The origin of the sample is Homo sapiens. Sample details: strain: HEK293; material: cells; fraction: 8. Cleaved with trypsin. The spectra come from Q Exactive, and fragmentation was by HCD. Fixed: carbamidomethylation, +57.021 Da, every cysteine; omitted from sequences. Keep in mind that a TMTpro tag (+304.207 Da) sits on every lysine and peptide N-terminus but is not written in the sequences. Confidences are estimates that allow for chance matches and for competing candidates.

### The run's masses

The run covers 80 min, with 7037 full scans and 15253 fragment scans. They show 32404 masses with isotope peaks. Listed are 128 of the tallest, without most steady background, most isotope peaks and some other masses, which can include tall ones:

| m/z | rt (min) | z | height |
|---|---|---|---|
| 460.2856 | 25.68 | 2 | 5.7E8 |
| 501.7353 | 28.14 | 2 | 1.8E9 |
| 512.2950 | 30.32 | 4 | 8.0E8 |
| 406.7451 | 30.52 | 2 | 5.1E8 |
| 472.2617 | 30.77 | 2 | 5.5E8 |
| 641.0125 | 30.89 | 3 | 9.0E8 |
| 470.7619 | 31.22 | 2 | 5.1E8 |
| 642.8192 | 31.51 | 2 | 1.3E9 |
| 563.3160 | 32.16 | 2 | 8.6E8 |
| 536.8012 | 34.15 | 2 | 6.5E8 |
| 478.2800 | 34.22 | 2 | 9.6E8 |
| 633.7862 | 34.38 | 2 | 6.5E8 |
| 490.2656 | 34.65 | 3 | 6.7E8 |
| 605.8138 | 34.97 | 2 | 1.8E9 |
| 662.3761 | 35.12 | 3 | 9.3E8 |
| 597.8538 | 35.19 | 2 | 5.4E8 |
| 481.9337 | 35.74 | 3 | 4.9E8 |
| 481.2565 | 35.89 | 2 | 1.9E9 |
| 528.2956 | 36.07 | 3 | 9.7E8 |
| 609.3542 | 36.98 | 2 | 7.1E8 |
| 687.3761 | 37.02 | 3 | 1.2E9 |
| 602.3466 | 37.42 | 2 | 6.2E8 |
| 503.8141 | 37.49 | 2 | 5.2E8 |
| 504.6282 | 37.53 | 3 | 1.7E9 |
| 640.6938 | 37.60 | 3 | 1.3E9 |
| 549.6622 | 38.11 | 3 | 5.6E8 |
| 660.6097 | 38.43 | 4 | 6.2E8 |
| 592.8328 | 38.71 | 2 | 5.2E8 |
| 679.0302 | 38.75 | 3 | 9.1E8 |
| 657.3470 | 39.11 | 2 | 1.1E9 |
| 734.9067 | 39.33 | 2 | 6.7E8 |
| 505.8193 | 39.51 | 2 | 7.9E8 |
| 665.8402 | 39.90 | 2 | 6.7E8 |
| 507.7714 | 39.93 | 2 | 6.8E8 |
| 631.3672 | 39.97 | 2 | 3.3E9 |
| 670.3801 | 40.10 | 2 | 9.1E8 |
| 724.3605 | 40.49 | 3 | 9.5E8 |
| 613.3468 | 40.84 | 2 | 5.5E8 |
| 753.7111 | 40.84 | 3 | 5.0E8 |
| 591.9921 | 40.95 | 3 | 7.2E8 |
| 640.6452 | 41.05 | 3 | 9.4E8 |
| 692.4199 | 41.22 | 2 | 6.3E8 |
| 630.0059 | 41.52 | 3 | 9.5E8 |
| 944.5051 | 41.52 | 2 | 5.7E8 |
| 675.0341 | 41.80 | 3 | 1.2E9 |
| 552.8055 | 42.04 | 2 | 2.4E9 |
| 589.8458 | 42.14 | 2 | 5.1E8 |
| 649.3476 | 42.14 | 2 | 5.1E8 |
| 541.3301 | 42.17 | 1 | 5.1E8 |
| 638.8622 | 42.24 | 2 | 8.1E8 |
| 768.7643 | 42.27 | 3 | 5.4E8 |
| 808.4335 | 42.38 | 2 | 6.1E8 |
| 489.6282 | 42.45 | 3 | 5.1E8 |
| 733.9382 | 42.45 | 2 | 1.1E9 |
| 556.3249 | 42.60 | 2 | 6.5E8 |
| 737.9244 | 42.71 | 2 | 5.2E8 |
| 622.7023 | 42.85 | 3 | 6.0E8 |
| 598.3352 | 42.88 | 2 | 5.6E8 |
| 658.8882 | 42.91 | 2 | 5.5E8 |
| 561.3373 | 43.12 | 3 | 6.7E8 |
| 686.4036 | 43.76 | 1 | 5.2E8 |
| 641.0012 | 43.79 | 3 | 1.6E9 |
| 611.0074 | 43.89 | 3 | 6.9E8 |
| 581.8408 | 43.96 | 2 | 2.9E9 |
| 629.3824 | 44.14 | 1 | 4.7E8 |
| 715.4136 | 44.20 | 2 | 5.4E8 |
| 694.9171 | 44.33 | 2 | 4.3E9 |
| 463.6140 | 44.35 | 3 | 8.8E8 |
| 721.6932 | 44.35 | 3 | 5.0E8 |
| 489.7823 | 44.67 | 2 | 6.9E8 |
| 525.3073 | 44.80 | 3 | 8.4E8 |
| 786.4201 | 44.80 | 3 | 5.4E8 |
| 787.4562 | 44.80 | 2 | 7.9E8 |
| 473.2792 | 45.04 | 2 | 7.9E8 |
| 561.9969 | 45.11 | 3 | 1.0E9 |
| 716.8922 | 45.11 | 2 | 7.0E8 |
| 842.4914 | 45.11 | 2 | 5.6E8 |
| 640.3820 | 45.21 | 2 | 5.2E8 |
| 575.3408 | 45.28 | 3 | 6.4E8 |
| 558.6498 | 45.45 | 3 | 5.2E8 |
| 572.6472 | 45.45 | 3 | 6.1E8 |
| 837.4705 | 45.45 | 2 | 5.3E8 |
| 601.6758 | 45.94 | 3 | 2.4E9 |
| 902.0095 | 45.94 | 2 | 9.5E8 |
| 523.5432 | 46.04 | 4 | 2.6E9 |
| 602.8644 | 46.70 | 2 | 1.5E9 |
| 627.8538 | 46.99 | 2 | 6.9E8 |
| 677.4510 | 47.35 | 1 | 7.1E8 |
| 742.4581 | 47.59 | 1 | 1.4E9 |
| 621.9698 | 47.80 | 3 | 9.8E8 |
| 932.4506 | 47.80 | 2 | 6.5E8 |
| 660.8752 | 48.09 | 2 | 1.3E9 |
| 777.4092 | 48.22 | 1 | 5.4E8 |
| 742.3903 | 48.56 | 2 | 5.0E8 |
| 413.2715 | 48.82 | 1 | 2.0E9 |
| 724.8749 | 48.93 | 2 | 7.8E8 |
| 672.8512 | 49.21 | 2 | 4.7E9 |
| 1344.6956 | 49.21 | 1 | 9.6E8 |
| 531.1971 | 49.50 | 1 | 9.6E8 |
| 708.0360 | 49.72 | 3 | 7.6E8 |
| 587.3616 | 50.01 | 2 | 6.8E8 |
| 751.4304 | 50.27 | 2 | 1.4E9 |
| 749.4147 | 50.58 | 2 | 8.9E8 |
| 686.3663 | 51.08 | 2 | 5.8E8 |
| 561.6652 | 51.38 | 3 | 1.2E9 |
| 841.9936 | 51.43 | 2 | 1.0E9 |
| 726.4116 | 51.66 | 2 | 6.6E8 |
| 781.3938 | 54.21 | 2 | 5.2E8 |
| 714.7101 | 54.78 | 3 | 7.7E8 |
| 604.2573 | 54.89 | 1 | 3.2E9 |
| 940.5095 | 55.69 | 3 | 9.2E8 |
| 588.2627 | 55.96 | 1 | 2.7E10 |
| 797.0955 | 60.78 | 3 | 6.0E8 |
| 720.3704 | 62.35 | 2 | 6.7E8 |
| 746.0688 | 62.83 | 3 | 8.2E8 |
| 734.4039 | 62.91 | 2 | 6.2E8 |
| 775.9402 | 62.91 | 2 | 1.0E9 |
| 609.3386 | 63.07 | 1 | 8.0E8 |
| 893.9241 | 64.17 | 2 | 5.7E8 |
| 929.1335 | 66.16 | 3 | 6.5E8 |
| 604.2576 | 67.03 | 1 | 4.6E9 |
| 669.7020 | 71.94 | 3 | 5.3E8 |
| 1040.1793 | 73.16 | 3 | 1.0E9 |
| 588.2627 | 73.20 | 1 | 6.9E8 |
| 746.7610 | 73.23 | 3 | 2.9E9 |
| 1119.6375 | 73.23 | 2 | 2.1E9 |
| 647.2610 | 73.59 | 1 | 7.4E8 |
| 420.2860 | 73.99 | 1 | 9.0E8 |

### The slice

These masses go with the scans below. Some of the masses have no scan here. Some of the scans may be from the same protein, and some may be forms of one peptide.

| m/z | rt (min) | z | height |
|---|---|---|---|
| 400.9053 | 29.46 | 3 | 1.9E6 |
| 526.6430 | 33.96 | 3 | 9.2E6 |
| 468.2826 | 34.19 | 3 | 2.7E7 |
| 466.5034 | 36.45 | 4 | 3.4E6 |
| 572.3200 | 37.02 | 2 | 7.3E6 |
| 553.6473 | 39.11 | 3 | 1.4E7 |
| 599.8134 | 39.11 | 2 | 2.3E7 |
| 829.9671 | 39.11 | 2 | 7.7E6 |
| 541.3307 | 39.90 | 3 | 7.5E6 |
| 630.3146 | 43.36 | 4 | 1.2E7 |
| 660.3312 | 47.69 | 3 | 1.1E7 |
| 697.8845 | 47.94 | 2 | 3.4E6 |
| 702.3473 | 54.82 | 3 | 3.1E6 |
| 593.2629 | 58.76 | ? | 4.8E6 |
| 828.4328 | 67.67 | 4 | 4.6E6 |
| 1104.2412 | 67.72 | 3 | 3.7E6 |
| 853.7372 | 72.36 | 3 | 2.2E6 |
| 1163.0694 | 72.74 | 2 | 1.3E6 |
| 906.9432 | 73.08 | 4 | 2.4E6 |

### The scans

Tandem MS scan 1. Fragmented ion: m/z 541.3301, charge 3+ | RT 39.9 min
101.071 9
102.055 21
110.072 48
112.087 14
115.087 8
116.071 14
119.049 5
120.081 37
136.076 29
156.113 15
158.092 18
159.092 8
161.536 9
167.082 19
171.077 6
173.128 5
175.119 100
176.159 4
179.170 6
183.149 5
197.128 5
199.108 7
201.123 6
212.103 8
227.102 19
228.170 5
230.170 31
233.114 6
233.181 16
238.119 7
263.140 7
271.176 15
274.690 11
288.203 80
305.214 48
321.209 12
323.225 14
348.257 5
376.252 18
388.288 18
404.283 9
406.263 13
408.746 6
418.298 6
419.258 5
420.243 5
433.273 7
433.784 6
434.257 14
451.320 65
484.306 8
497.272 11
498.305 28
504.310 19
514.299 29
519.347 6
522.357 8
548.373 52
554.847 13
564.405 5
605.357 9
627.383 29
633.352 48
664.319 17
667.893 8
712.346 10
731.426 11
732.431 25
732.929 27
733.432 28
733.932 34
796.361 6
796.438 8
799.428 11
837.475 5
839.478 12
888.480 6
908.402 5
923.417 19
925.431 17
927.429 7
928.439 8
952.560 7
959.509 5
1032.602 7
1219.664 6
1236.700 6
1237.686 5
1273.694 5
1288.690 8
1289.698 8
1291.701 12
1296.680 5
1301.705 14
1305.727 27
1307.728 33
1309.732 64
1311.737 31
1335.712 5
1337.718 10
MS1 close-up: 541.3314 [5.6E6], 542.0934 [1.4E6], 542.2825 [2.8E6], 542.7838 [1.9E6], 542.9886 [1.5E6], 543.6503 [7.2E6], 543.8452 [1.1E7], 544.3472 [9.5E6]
Likeliest peptide: EKEIPELR 99%
From: DNA repair protein RAD50 (RAD50, Q92878)
Fragment matches: 102.055 is imm(E) | 112.087 is imm(R-NH3) | 158.092 is y1-NH3 | 175.119 is y1 | 271.176 is y2-NH3 | 288.203 is y2 | 305.214 is cleaved tag | 406.263 is a1 | 433.784 is b2²⁺ | 434.257 is b1 | 497.272 is y4-NH3 | 498.305 is b3²⁺ | 514.299 is y4 | 554.847 is b4²⁺ | 627.383 is y5 | 667.893 is b6²⁺

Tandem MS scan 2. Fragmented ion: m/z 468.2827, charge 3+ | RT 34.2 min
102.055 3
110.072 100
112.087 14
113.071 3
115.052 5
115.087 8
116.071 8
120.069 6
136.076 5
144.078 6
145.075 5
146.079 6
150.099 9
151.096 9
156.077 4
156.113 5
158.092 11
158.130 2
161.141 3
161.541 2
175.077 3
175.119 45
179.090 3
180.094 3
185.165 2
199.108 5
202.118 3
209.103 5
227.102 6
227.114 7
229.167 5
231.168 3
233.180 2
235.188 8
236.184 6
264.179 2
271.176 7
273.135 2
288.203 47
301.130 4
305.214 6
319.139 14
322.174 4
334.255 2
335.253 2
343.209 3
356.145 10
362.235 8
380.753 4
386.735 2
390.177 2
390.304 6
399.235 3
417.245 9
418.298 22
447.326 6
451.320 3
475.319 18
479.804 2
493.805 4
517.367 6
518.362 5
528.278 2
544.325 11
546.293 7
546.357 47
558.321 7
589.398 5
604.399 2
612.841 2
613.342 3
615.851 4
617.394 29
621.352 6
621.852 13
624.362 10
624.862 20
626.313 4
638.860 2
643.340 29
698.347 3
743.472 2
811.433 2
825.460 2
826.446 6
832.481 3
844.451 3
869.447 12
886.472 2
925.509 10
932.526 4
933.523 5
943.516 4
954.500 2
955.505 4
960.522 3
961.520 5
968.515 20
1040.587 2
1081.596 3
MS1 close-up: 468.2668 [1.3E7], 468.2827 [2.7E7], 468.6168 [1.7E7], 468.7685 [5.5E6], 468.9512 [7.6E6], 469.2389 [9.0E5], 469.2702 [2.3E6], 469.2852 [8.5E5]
Likeliest peptide: IVSRPEELR 99%
From: T-complex protein 1 subunit gamma (CCT3, P49368)
Fragment matches: 102.055 is imm(E) | 112.087 is imm(R-NH3) | 158.092 is y1-NH3 | 175.119 is y1 | 271.176 is y2-NH3 | 288.203 is y2 | 305.214 is cleaved tag | 322.174 is y5²⁺ | 343.209 is int VSR | 356.145 is int PEE | 380.753 is b4²⁺ | 390.304 is a1 | 399.235 is y3-H2O | 417.245 is y3 | 418.298 is b1 | 493.805 is b6²⁺ | 517.367 is b2 | 528.278 is y4-H2O | 546.293 is y4 | 558.321 is b7²⁺ | 604.399 is b3 | 626.313 is y5-NH3 | 643.340 is y5 | 743.472 is b4-NH3 | 869.447 is y7-NH3 | 886.472 is y7 | 968.515 is y8-NH3

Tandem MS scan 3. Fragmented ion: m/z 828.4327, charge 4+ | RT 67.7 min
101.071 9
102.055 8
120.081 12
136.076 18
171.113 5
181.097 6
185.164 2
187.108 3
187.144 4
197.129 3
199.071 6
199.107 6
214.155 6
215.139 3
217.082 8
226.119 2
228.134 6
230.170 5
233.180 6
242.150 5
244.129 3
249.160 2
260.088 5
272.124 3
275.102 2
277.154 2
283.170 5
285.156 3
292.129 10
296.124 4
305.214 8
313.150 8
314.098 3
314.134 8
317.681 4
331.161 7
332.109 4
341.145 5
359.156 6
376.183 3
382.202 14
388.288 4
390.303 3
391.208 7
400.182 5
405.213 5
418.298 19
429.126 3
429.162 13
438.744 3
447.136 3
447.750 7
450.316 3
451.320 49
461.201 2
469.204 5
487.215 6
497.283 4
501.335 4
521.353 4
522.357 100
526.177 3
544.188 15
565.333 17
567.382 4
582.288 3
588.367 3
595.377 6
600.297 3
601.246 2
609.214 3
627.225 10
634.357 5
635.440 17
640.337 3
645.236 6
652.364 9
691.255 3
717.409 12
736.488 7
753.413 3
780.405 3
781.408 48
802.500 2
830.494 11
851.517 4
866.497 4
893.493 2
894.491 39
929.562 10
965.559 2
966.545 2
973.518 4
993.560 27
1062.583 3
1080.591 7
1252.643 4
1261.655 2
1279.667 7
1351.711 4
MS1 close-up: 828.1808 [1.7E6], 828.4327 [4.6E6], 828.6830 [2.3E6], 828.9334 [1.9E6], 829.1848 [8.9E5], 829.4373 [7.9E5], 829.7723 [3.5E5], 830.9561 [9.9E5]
Likeliest peptide: LM[Oxidation]SELVSN[Deamidated]GVQIYQFPTDDDTIAK as its M+1 isotope 90%
From: Septin-10 (SEPTIN10, Q9P0V9)
Fragment matches: 101.071 is imm(Q) | 102.055 is imm(E) | 120.081 is imm(F) | 136.076 is imm(Y) | 171.113 is int PT-CO | 181.097 is int PT-H2O | 187.108 is int VS | 187.144 is int TI-CO | 197.129 is int TI-H2O | 199.071 is int SE-H2O | 199.107 is int PT | 214.155 is int QI-CO | 215.139 is int TI | 217.082 is int SE | 228.134 is int VQ | 242.150 is int QI | 249.160 is int IY-CO | 260.088 is int SN[Deamidated]G | 272.124 is int N[Deamidated]GV | 277.154 is int IY | 285.156 is int GVQ | 292.129 is int YQ | 296.124 is int PTD-H2O | 305.214 is cleaved tag | 314.098 is int TDD-H2O | 314.134 is int PTD | 332.109 is int TDD | 359.156 is int VSN[Deamidated]G | 390.303 is a1 | 400.182 is int N[Deamidated]GVQ | 405.213 is int QIY | 418.298 is b1 | 429.162 is int PTDD | 447.136 is int TDDD | 451.320 is y1 | 461.201 is int FPTD | 501.335 is b2-CH4SO | 522.357 is y2 | 544.188 is int PTDDD | 565.333 is b2 | 588.367 is b3-CH4SO | 634.357 is b3-H2O | 635.440 is y3 | 640.337 is y9²⁺ | 645.236 is int PTDDDT | 652.364 is b3 | 717.409 is b4-CH4SO | 736.488 is y4 | 753.413 is a4 | 781.408 is b4 | 830.494 is b5-CH4SO | 851.517 is y5 | 866.497 is a5 | 894.491 is b5 | 929.562 is b6-CH4SO | 965.559 is a6 | 966.545 is y6 | 993.560 is b6 | 1062.583 is b7-H2O | 1080.591 is b7 | 1252.643 is b9 | 1261.655 is y9-H2O | 1279.667 is y9 | 1351.711 is b10

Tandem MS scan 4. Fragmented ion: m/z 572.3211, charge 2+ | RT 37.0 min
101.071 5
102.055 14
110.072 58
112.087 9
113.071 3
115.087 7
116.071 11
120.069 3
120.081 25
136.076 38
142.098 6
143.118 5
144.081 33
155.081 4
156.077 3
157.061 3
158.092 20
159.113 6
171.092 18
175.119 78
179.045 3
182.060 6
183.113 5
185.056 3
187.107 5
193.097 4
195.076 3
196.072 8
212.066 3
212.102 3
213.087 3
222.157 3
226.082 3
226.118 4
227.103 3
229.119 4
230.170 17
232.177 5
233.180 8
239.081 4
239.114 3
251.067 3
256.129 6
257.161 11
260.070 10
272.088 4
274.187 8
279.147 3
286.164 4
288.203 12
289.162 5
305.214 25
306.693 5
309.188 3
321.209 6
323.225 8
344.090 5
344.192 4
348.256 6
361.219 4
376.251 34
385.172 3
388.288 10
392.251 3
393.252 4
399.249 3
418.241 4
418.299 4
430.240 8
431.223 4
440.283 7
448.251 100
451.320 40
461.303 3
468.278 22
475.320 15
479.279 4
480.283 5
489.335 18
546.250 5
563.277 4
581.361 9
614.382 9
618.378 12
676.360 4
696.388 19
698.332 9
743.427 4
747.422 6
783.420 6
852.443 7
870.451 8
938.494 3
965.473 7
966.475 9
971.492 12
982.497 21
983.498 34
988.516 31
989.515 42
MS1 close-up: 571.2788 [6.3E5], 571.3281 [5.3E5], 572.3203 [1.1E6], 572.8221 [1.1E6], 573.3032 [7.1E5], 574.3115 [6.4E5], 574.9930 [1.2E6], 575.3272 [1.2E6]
Likeliest peptide: YLDSSVR 99%
From: Muskelin (MKLN1, Q9UL63)
Fragment matches: 112.087 is imm(R-NH3) | 136.076 is imm(Y) | 158.092 is y1-NH3 | 175.119 is y1 | 257.161 is y2-NH3 | 274.187 is y2 | 305.214 is cleaved tag | 344.192 is y3-NH3 | 361.219 is y3 | 430.240 is y4-H2O | 431.223 is y4-NH3 | 440.283 is a1 | 448.251 is y4 | 468.278 is b1 | 546.250 is y5-NH3 | 563.277 is y5 | 581.361 is b2 | 676.360 is y6 | 696.388 is b3 | 783.420 is b4 | 852.443 is b5-H2O | 870.451 is b5

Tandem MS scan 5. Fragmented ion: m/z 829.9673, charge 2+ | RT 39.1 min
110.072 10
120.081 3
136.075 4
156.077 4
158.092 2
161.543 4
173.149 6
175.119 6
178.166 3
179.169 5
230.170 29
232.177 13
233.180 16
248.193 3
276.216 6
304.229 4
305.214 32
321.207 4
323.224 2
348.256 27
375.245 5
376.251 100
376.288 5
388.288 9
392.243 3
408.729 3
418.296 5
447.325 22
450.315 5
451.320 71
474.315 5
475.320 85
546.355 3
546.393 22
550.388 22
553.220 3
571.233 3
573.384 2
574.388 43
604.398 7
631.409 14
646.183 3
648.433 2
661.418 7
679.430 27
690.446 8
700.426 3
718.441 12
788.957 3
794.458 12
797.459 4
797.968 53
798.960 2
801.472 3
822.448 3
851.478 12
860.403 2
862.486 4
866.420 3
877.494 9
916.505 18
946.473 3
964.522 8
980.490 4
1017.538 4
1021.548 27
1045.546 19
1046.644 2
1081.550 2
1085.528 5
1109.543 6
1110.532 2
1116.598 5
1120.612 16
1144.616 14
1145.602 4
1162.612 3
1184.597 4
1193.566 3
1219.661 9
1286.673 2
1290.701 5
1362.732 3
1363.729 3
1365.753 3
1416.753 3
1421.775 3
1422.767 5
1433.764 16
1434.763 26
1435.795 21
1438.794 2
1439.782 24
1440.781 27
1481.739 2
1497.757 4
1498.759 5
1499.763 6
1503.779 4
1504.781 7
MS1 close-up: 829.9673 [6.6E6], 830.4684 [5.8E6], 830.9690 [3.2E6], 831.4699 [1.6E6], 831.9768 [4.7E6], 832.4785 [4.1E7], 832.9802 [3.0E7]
Likeliest peptide: AVVGSM[Oxidation]DEVK 99%
From: Septin-10 (SEPTIN10, Q9P0V9)
Fragment matches: 305.214 is cleaved tag | 348.256 is a1 | 376.251 is b1 | 447.325 is a2 | 451.320 is y1 | 475.320 is b2 | 546.393 is a3 | 550.388 is y2 | 574.388 is b3 | 631.409 is b4 | 661.418 is y3-H2O | 679.430 is y3 | 690.446 is a5 | 700.426 is b5-H2O | 718.441 is b5 | 794.458 is y4 | 797.968 is precursor-CH4SO²⁺ | 877.494 is y5-CH4SO | 916.505 is b7-CH4SO | 964.522 is y6-CH4SO | 1021.548 is y7-CH4SO | 1045.546 is b8-CH4SO | 1081.550 is a8 | 1109.543 is b8 | 1120.612 is y8-CH4SO | 1144.616 is b9-CH4SO

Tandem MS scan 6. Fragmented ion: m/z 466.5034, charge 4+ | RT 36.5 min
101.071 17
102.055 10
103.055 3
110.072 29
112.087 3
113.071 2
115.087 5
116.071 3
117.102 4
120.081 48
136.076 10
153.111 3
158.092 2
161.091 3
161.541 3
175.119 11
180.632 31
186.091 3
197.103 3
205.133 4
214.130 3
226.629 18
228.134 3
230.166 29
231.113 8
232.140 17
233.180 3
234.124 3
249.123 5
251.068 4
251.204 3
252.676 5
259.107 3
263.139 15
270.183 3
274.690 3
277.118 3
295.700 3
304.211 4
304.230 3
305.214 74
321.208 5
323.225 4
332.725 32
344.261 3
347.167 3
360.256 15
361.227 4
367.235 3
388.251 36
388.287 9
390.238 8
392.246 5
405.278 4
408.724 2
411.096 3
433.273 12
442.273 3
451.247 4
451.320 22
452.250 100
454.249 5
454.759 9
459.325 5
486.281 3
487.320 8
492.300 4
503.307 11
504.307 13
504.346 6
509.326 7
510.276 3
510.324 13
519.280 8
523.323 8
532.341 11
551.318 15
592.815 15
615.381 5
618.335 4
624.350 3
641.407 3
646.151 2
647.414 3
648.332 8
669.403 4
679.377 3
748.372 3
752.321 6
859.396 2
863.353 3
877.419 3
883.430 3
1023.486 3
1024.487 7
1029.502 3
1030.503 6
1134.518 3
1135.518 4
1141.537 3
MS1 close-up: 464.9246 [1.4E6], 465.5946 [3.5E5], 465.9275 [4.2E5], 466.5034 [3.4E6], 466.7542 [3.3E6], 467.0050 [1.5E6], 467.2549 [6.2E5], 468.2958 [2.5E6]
Likeliest peptide: M[Oxidation]VQFEEN[Deamidated]GRK 99%
From: T-complex protein 1 subunit gamma (CCT3, P49368)
Fragment matches: 101.071 is imm(Q) | 102.055 is imm(E) | 112.087 is imm(R-NH3) | 120.081 is imm(F) | 295.700 is y2-NH3²⁺ | 304.211 is y2²⁺ | 305.214 is cleaved tag | 332.725 is y3²⁺ | 390.238 is y4²⁺ | 451.320 is y1 | 452.250 is b1 | 454.759 is y5²⁺ | 487.320 is b2-CH4SO | 510.276 is y6-H2O²⁺ | 519.280 is y6²⁺ | 523.323 is a2 | 551.318 is b2 | 592.815 is y7²⁺ | 615.381 is b3-CH4SO | 647.414 is y3-NH3 | 648.332 is y8-NH3²⁺ | 679.377 is b3

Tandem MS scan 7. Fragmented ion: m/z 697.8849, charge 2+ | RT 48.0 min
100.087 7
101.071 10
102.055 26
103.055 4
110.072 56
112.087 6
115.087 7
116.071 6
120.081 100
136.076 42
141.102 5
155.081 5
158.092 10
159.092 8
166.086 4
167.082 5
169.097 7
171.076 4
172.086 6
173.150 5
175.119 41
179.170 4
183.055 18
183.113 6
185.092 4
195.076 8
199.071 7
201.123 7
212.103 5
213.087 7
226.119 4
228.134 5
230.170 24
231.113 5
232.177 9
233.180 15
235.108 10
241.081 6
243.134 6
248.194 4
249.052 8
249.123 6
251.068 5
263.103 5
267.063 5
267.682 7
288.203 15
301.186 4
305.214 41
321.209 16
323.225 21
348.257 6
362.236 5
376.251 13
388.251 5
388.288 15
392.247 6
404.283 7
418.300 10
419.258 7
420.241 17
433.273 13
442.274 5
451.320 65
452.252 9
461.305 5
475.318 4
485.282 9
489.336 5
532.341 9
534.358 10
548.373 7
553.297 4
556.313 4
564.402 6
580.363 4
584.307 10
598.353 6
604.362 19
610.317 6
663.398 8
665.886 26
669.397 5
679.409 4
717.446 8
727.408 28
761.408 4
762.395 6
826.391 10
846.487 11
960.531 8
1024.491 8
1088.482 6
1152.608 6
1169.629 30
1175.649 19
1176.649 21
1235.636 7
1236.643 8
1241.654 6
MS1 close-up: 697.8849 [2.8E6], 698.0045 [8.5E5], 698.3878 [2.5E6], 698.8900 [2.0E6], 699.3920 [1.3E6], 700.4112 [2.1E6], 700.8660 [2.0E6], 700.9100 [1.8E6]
Likeliest peptide: ALDLENIM[Oxidation]R 90%
From: E3 ubiquitin-protein ligase RNF138 (RNF138, Q8WVD3)
Fragment matches: 102.055 is imm(E) | 112.087 is imm(R-NH3) | 158.092 is y1-NH3 | 175.119 is y1 | 305.214 is cleaved tag | 348.257 is a1 | 376.251 is b1 | 485.282 is y4-CH4SO | 489.336 is b2 | 604.362 is b3 | 665.886 is precursor-CH4SO²⁺ | 717.446 is b4 | 727.408 is y6-CH4SO | 846.487 is b5 | 960.531 is b6

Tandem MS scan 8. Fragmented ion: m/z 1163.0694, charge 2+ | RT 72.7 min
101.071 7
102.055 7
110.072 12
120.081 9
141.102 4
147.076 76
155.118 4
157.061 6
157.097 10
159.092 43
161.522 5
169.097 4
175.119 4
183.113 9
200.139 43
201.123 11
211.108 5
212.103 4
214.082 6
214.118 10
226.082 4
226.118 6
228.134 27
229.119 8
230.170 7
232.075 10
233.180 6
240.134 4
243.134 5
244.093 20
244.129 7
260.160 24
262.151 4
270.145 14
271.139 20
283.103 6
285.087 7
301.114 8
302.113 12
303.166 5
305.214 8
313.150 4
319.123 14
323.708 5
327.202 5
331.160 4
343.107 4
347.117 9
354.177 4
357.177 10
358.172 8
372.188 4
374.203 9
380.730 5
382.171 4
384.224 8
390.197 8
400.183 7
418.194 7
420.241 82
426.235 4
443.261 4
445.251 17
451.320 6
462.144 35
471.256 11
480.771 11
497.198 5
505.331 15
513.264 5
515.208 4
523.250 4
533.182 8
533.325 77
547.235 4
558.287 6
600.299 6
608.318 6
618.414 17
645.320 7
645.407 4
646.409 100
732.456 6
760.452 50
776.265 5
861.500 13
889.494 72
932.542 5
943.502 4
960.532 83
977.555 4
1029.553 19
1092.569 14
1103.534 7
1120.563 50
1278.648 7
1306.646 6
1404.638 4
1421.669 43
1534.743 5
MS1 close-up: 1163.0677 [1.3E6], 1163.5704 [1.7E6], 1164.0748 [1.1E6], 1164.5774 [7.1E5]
Likeliest peptide: DLINEACWDISSSGVNLQ 99%
From: Proliferating cell nuclear antigen (PCNA, P12004)
Fragment matches: 101.071 is imm(Q) | 102.055 is imm(E) | 147.076 is y1 | 157.097 is int GV | 159.092 is imm(W) | 183.113 is int IS-H2O | 200.139 is int IN-CO | 201.123 is int IS | 214.118 is int VN | 226.082 is int NE-H2O | 226.118 is int SGV-H2O | 228.134 is int IN | 229.119 is int DI | 232.075 is int AC | 243.134 is y2-NH3 | 244.093 is int NE | 244.129 is int SGV | 260.160 is y2 | 271.139 is int GVN | 302.113 is int WD | 305.214 is cleaved tag | 319.123 is int SSSG | 327.202 is int VNL | 331.160 is int SSGV | 347.117 is int CW | 357.177 is y3-NH3 | 358.172 is int SGVN | 374.203 is y3 | 384.224 is int GVNL | 420.241 is b1 | 462.144 is int CWD | 505.331 is a2 | 513.264 is y5-NH3 | 533.182 is int ACWD | 533.325 is b2 | 600.299 is y6-NH3 | 618.414 is a3 | 646.409 is b3 | 732.456 is a4 | 760.452 is b4 | 861.500 is a5 | 889.494 is b5 | 932.542 is a6 | 943.502 is b6-NH3 | 960.532 is b6 | 1092.569 is a7 | 1103.534 is b7-NH3 | 1120.563 is b7 | 1278.648 is a8 | 1306.646 is b8 | 1404.638 is b9-NH3 | 1421.669 is b9 | 1534.743 is b10

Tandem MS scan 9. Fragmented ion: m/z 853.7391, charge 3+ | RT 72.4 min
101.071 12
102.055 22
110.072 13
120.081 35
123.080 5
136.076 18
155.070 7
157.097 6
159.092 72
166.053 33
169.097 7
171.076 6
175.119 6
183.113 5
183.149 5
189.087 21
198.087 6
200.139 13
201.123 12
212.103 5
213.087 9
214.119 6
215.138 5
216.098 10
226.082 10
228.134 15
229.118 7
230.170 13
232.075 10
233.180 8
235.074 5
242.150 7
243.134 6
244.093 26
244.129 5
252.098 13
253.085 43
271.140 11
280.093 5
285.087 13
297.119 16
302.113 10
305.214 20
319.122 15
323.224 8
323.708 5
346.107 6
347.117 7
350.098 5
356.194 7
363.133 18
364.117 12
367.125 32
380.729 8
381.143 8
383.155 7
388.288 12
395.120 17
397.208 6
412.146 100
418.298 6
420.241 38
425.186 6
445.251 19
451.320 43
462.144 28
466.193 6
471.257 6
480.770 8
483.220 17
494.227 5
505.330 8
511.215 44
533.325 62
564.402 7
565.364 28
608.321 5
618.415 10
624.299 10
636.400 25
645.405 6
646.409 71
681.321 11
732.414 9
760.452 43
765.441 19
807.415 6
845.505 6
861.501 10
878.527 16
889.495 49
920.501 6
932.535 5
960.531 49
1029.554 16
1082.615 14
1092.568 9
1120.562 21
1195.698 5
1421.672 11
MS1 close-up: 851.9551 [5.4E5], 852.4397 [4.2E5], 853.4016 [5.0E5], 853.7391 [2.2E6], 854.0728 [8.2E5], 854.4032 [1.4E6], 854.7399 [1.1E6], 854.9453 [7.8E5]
Relative to scan 8, the neutral mass is about 234.07 Da heavier. The peaks in common include that scan's b1, b2, b3, b4, b5, b6, b7 and b9. Moved by the same mass: that scan's y1 to 381.143 (y3 here), y2 to 494.227 (y4 here).
Likeliest peptide: DLINEACWDISSSGVNLQSM[Oxidation] 99%
From: Proliferating cell nuclear antigen (PCNA, P12004)
Fragment matches: 101.071 is imm(Q) | 102.055 is imm(E) | 159.092 is imm(W) | 166.053 is y1 | 189.087 is y2-CH4SO | 235.074 is y2-H2O | 244.129 is int SGV | 253.085 is y2 | 271.140 is int GVN | 305.214 is cleaved tag | 319.122 is int SSSG | 356.194 is int NLQ | 363.133 is y3-H2O | 364.117 is y3-NH3 | 381.143 is y3 | 420.241 is b1 | 462.144 is int CWD | 494.227 is y4 | 505.330 is a2 | 533.325 is b2 | 618.415 is a3 | 646.409 is b3 | 760.452 is b4 | 861.501 is a5 | 889.495 is b5 | 932.535 is a6 | 960.531 is b6 | 1092.568 is a7 | 1120.562 is b7 | 1421.672 is b9

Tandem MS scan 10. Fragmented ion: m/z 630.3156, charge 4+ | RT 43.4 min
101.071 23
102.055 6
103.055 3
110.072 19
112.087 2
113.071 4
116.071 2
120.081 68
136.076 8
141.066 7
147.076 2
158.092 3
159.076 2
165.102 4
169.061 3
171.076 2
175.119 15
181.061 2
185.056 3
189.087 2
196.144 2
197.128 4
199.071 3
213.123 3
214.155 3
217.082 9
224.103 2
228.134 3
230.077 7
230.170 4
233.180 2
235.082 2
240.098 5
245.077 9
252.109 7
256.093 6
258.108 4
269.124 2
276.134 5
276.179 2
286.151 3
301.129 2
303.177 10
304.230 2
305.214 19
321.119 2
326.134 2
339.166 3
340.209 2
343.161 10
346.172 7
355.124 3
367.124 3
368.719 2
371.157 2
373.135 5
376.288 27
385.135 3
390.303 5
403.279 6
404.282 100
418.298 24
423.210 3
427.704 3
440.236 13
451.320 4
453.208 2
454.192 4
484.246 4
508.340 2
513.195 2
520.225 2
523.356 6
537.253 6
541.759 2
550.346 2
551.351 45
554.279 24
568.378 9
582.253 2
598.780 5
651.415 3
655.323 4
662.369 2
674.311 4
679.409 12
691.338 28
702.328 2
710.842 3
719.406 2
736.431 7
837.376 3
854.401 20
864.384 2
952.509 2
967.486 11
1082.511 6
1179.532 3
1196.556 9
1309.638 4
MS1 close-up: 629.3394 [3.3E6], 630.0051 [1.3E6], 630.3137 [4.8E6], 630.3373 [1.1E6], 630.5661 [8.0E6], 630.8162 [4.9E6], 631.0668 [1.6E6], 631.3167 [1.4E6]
Likeliest peptide: VFQGTDEQLNDLYHNHQR 99%
From: DNA repair protein RAD50 (RAD50, Q92878)
Fragment matches: 101.071 is imm(Q) | 102.055 is imm(E) | 110.072 is imm(H) | 112.087 is imm(R-NH3) | 120.081 is imm(F) | 136.076 is imm(Y) | 141.066 is int GT-H2O | 158.092 is y1-NH3 | 159.076 is int GT | 175.119 is y1 | 189.087 is int TD-CO | 199.071 is int TD-H2O | 217.082 is int TD | 228.134 is int LN | 230.077 is int ND | 240.098 is int EQ-H2O | 245.077 is int DE | 252.109 is int HN | 258.108 is int EQ | 276.134 is int FQ | 286.151 is y2-NH3 | 301.129 is int YH | 303.177 is y2 | 305.214 is cleaved tag | 343.161 is int LND | 346.172 is y5²⁺ | 355.124 is int DEQ-H2O | 373.135 is int DEQ | 376.288 is a1 | 404.282 is b1 | 423.210 is y3-NH3 | 427.704 is y6²⁺ | 440.236 is y3 | 484.246 is y7²⁺ | 523.356 is a2 | 537.253 is y4-NH3 | 541.759 is y8²⁺ | 551.351 is b2 | 554.279 is y4 | 598.780 is y9²⁺ | 651.415 is a3 | 655.323 is y10²⁺ | 674.311 is y5-NH3 | 679.409 is b3 | 691.338 is y5 | 710.842 is y11-NH3²⁺ | 719.406 is b4-NH3 | 736.431 is b4 | 837.376 is y6-NH3 | 854.401 is y6 | 952.509 is b6 | 967.486 is y7 | 1082.511 is y8 | 1179.532 is y9-NH3 | 1196.556 is y9 | 1309.638 is y10

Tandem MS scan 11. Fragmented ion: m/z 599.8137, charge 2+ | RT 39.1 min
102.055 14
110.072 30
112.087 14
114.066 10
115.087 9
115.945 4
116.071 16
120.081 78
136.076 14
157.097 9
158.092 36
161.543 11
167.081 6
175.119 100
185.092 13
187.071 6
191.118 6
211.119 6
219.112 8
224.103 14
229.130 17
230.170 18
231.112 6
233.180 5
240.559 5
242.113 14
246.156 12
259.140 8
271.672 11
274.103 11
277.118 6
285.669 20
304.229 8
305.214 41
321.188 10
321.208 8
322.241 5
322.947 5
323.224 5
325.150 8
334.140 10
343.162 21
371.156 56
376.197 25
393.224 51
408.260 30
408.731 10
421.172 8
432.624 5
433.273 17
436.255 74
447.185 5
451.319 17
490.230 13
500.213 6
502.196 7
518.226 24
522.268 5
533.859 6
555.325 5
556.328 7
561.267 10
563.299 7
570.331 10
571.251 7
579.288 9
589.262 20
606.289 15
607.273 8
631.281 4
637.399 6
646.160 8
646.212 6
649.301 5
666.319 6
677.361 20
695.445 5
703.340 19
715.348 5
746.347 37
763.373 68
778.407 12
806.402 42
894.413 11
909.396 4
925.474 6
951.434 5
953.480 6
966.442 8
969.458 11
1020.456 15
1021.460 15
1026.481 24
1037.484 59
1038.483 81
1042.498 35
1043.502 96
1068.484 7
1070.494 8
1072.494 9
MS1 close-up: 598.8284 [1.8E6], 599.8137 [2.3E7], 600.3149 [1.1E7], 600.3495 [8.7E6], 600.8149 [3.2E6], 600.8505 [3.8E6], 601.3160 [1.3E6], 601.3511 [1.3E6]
Likeliest peptide: MPSGEFAR 99%
From: Proliferating cell nuclear antigen (PCNA, P12004)
Fragment matches: 102.055 is imm(E) | 112.087 is imm(R-NH3) | 120.081 is imm(F) | 158.092 is y1-NH3 | 175.119 is y1 | 224.103 is int PSG-H2O | 229.130 is y2-NH3 | 242.113 is int PSG | 246.156 is y2 | 274.103 is int SGE | 305.214 is cleaved tag | 325.150 is y6-NH3²⁺ | 334.140 is int GEF | 371.156 is int PSGE | 376.197 is y3-NH3 | 393.224 is y3 | 408.260 is a1 | 421.172 is int SGEF | 436.255 is b1 | 518.226 is int PSGEF | 522.268 is y4 | 579.288 is y5 | 589.262 is int PSGEFA | 666.319 is y6 | 677.361 is b4 | 746.347 is y7-NH3 | 763.373 is y7 | 778.407 is a5 | 806.402 is b5 | 925.474 is a6 | 953.480 is b6

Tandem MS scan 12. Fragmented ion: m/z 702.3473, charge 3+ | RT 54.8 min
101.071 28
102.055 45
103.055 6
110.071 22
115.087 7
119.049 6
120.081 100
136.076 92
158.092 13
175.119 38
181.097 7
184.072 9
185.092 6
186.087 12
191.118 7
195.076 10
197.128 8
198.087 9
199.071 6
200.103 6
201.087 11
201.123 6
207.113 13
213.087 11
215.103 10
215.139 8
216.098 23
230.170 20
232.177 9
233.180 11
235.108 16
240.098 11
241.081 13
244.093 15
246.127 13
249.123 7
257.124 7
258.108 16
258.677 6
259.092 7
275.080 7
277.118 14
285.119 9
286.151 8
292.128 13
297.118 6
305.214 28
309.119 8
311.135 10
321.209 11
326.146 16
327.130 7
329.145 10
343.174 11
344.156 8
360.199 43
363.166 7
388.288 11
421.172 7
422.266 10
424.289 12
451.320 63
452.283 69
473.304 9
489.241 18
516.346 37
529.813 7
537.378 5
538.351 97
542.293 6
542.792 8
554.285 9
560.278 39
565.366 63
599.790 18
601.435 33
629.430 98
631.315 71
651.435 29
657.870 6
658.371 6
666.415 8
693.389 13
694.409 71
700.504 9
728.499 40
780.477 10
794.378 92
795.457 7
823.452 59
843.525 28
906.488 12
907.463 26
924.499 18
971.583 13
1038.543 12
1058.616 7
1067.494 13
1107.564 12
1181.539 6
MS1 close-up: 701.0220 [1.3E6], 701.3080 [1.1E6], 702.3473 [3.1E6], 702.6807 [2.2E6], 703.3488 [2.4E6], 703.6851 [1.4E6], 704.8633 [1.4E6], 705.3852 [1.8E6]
Likeliest peptide: FLEETNCLYAAEGQR 99%
From: Cullin-4A (CUL4A, Q13619)
Fragment matches: 101.071 is imm(Q) | 102.055 is imm(E) | 120.081 is imm(F) | 136.076 is imm(Y) | 158.092 is y1-NH3 | 175.119 is y1 | 186.087 is int GQ | 198.087 is int TN-H2O | 201.087 is int AE | 207.113 is int YA-CO | 216.098 is int TN | 235.108 is int YA | 240.098 is int AEG-H2O | 241.081 is int EE-H2O | 258.108 is int AEG | 259.092 is int EE | 275.080 is int NC | 286.151 is y2-NH3 | 305.214 is cleaved tag | 329.145 is int AAEG | 343.174 is y3-NH3 | 360.199 is y3 | 424.289 is a1 | 452.283 is b1 | 489.241 is y4 | 560.278 is y5 | 565.366 is b2 | 631.315 is y6 | 666.415 is a3 | 694.409 is b3 | 794.378 is y7 | 795.457 is a4 | 823.452 is b4 | 906.488 is b5-H2O | 907.463 is y8 | 924.499 is b5 | 1038.543 is b6 | 1067.494 is y9 | 1181.539 is y10

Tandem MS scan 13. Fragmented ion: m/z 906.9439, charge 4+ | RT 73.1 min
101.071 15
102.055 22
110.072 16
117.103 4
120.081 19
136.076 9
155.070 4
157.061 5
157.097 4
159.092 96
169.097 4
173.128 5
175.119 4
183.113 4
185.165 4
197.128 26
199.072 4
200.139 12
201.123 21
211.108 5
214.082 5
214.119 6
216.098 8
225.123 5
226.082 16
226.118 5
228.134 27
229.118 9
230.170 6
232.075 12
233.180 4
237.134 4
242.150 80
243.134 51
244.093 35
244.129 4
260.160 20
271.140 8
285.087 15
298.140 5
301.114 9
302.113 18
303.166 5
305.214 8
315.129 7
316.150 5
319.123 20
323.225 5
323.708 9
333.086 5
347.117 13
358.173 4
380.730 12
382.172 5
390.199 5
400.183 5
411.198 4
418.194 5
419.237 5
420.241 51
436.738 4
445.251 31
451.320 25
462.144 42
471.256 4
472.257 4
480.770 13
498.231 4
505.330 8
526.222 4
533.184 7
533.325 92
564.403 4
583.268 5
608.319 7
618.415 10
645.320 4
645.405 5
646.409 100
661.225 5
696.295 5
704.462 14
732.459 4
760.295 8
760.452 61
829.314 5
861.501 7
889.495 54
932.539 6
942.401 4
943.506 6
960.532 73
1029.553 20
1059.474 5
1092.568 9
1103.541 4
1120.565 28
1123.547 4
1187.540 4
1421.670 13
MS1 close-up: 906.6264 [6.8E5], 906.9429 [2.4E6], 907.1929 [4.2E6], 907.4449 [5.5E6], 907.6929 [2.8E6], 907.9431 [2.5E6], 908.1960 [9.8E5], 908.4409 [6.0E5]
Relative to scan 9, this peptide measures about 1065.55 Da heavier. The peaks in common include that scan's b1, b2, b3, b4, b5, b6, b7 and b9.
Likeliest peptide: DLINEACWDISSSGVNLQSM[Oxidation]DSSHVSLVQL 90%
From: Proliferating cell nuclear antigen (PCNA, P12004)
Fragment matches: 101.071 is imm(Q) | 102.055 is imm(E) | 110.072 is imm(H) | 157.097 is int GV | 159.092 is imm(W) | 173.128 is int IS-CO | 183.113 is int IS-H2O | 200.139 is int IN-CO | 201.123 is int IS | 214.119 is int VN | 216.098 is int QS | 226.082 is int NE-H2O | 226.118 is int SGV-H2O | 228.134 is int IN | 229.118 is int DI | 232.075 is int AC | 237.134 is int HV | 242.150 is y2-H2O | 243.134 is y2-NH3 | 244.093 is int NE | 244.129 is int SGV | 260.160 is y2 | 271.140 is int GVN | 298.140 is int DIS-H2O | 302.113 is int WD | 305.214 is cleaved tag | 315.129 is int NEA | 316.150 is int DIS | 319.123 is int SSSG | 347.117 is int CW | 358.173 is int SGVN | 411.198 is int SSHV | 420.241 is b1 | 462.144 is int CWD | 505.330 is a2 | 533.184 is int ACWD | 533.325 is b2 | 618.415 is a3 | 646.409 is b3 | 732.459 is a4 | 760.452 is b4 | 861.501 is a5 | 889.495 is b5 | 932.539 is a6 | 943.506 is b6-NH3 | 960.532 is b6 | 1092.568 is a7 | 1103.541 is b7-NH3 | 1120.565 is b7 | 1421.670 is b9

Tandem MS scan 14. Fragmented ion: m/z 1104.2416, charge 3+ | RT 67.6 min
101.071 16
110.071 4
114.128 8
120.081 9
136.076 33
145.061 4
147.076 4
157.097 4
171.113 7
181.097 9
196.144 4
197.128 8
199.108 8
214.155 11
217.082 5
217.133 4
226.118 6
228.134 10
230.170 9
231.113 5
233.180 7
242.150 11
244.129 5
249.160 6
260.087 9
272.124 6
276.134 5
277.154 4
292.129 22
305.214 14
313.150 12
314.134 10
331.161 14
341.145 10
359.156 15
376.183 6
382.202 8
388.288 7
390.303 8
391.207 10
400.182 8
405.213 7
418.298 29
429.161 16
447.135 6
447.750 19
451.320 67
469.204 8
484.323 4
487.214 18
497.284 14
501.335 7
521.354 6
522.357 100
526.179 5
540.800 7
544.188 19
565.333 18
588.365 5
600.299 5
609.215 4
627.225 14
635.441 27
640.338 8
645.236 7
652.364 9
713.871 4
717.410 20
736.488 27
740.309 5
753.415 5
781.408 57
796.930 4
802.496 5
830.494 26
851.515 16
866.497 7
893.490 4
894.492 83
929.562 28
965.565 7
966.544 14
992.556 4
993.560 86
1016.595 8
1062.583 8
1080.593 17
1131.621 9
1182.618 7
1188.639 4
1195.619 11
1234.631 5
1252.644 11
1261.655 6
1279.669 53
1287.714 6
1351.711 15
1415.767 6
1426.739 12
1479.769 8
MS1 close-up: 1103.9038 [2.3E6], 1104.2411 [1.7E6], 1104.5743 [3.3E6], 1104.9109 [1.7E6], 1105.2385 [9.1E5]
Likeliest peptide: LM[Oxidation]SELVSN[Deamidated]GVQIYQFPTDDDTIAK as its M+1 isotope 90%
From: Septin-10 (SEPTIN10, Q9P0V9)
Fragment matches: 101.071 is imm(Q) | 120.081 is imm(F) | 136.076 is imm(Y) | 157.097 is int GV | 171.113 is int PT-CO | 181.097 is int PT-H2O | 199.108 is int PT | 214.155 is int QI-CO | 217.082 is int SE | 228.134 is int VQ | 242.150 is int QI | 249.160 is int IY-CO | 260.087 is int SN[Deamidated]G | 272.124 is int N[Deamidated]GV | 276.134 is int QF | 277.154 is int IY | 292.129 is int YQ | 305.214 is cleaved tag | 314.134 is int PTD | 359.156 is int VSN[Deamidated]G | 390.303 is a1 | 400.182 is int N[Deamidated]GVQ | 405.213 is int QIY | 418.298 is b1 | 429.161 is int PTDD | 447.135 is int TDDD | 451.320 is y1 | 501.335 is b2-CH4SO | 522.357 is y2 | 544.188 is int PTDDD | 565.333 is b2 | 588.365 is b3-CH4SO | 635.441 is y3 | 640.338 is y9²⁺ | 645.236 is int PTDDDT | 652.364 is b3 | 713.871 is y10²⁺ | 717.410 is b4-CH4SO | 736.488 is y4 | 753.415 is a4 | 781.408 is b4 | 830.494 is b5-CH4SO | 851.515 is y5 | 866.497 is a5 | 894.492 is b5 | 929.562 is b6-CH4SO | 965.565 is a6 | 966.544 is y6 | 993.560 is b6 | 1016.595 is b7-CH4SO | 1062.583 is b7-H2O | 1080.593 is b7 | 1131.621 is b8-CH4SO | 1182.618 is y8 | 1188.639 is b9-CH4SO | 1195.619 is b8 | 1234.631 is b9-H2O | 1252.644 is b9 | 1261.655 is y9-H2O | 1279.669 is y9 | 1287.714 is b10-CH4SO | 1351.711 is b10 | 1415.767 is b11-CH4SO | 1426.739 is y10 | 1479.769 is b11

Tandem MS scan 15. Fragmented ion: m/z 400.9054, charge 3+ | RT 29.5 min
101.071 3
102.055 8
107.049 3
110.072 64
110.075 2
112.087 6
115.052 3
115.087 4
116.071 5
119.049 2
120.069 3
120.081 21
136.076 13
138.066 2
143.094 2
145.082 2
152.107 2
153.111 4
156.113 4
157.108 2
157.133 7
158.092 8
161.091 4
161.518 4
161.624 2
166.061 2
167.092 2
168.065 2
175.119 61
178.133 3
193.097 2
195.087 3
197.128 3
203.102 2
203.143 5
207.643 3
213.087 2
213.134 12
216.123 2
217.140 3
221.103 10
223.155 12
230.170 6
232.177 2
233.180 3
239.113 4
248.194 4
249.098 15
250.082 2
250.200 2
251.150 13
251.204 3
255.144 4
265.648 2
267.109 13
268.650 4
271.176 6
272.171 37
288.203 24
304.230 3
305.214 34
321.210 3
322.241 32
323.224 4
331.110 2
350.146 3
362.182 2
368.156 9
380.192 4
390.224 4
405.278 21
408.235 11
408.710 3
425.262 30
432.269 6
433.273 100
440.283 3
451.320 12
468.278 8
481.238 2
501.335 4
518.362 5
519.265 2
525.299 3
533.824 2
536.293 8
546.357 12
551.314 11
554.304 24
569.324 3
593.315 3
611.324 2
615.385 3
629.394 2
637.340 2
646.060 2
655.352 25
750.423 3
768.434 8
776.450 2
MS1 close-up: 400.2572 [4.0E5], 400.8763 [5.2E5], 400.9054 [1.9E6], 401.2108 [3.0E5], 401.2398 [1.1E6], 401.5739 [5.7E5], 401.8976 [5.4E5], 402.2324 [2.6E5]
Likeliest peptide: QLTEHLR 99%
From: Coiled-coil domain-containing protein 22 (CCDC22, O60826) (or a close relative)
Fragment matches: 101.071 is imm(Q) | 102.055 is imm(E) | 110.072 is imm(H) | 112.087 is imm(R-NH3) | 157.108 is y1-H2O | 158.092 is y1-NH3 | 175.119 is y1 | 213.134 is y3²⁺ | 223.155 is int HL-CO | 239.113 is int EH-CO | 249.098 is int EH-H2O | 251.150 is int HL | 267.109 is int EH | 268.650 is y4-H2O²⁺ | 271.176 is y2-NH3 | 288.203 is y2 | 305.214 is cleaved tag | 350.146 is int TEH-H2O | 362.182 is int EHL-H2O | 368.156 is int TEH | 380.192 is int EHL | 405.278 is a1 | 408.235 is y3-NH3 | 425.262 is y3 | 433.273 is b1 | 481.238 is int LTEH | 518.362 is a2 | 536.293 is y4-H2O | 546.357 is b2 | 554.304 is y4 | 629.394 is b3-H2O | 637.340 is y5-H2O | 655.352 is y5 | 750.423 is y6-H2O | 768.434 is y6 | 776.450 is b4

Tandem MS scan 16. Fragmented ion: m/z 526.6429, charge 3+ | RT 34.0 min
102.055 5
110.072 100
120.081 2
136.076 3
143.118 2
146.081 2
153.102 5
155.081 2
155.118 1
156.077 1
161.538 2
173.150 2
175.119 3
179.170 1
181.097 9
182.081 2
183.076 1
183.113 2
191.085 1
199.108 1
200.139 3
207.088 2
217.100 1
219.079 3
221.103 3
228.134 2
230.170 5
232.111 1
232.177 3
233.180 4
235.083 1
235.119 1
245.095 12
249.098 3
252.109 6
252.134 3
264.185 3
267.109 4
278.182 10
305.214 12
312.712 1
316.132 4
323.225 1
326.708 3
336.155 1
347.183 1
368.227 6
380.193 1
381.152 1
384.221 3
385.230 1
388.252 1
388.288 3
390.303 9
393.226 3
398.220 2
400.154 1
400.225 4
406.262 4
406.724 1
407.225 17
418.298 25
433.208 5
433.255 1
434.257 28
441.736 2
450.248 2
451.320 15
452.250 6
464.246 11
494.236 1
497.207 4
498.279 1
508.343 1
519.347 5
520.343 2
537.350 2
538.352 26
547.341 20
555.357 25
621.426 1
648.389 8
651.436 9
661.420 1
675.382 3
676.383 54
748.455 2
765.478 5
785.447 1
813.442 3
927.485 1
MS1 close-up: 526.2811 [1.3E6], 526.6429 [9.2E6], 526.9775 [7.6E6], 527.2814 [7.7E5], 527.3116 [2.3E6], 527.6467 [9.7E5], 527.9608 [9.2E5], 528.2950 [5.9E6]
Likeliest peptide: EIEHNLSK 99%
From: DNA repair protein RAD50 (RAD50, Q92878)
Fragment matches: 102.055 is imm(E) | 110.072 is imm(H) | 200.139 is int NL-CO | 228.134 is int NL | 249.098 is int EH-H2O | 252.109 is int HN | 267.109 is int EH | 305.214 is cleaved tag | 380.193 is int IEH | 381.152 is int EHN | 398.220 is b4-H2O²⁺ | 406.262 is a1 | 407.225 is b4²⁺ | 434.257 is b1 | 451.320 is y1 | 464.246 is b5²⁺ | 494.236 is int IEHN | 519.347 is a2 | 520.343 is y2-H2O | 538.352 is y2 | 547.341 is b2 | 648.389 is a3 | 651.436 is y3 | 676.383 is b3 | 748.455 is y4-NH3 | 765.478 is y4 | 785.447 is a4 | 813.442 is b4 | 927.485 is b5

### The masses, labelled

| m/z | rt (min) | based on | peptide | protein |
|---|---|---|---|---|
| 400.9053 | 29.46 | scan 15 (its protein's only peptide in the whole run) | QLTEHLR | CCDC22 (or a close relative) (rests on one peptide) |
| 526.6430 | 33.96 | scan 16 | EIEHNLSK | RAD50 |
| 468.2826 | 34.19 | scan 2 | IVSRPEELR | CCT3 |
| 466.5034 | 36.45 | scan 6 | M[Oxidation]VQFEEN[Deamidated]GRK | CCT3 |
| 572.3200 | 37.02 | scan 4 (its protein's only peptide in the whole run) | YLDSSVR | MKLN1 (rests on one peptide) |
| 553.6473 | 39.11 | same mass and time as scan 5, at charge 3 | AVVGSM[Oxidation]DEVK | SEPTIN10 |
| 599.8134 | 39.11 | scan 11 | MPSGEFAR | PCNA |
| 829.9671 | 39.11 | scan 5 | AVVGSM[Oxidation]DEVK | SEPTIN10 |
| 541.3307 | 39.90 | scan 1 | EKEIPELR | RAD50 |
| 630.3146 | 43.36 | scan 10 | VFQGTDEQLNDLYHNHQR | RAD50 |
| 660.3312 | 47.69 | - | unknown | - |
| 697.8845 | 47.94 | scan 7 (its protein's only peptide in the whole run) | ALDLENIM[Oxidation]R | RNF138 (rests on one peptide) |
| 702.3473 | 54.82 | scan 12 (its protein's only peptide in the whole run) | FLEETNCLYAAEGQR | CUL4A (rests on one peptide) |
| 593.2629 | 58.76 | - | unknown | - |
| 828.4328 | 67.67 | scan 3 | LM[Oxidation]SELVSN[Deamidated]GVQIYQFPTDDDTIAK as its M+1 isotope | SEPTIN10 |
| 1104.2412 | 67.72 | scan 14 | LM[Oxidation]SELVSN[Deamidated]GVQIYQFPTDDDTIAK as its M+1 isotope | SEPTIN10 |
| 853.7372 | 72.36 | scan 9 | DLINEACWDISSSGVNLQSM[Oxidation] | PCNA |
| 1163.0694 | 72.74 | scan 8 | DLINEACWDISSSGVNLQ | PCNA |
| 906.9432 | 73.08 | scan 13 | DLINEACWDISSSGVNLQSM[Oxidation]DSSHVSLVQL | PCNA |

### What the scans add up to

- Scans 1, 10 and 16: 3 peptides of DNA repair protein RAD50 (RAD50, Q92878). These scans cover residues 257-264, 296-313 and 744-751 of its 1312 residues.
- Scans 2 and 6: 2 peptides of T-complex protein 1 subunit gamma (CCT3, P49368). These scans cover residues 182-191 and 331-339 of its 545 residues.
- Scans 3, 5 and 14: 2 peptides of Septin-10 (SEPTIN10, Q9P0V9). These scans cover residues 225-248 and 260-269 of its 454 residues.
- Scans 8, 9, 11 and 13: 4 peptides of Proliferating cell nuclear antigen (PCNA, P12004). These scans cover residues 21-50 and 139-146 of its 261 residues.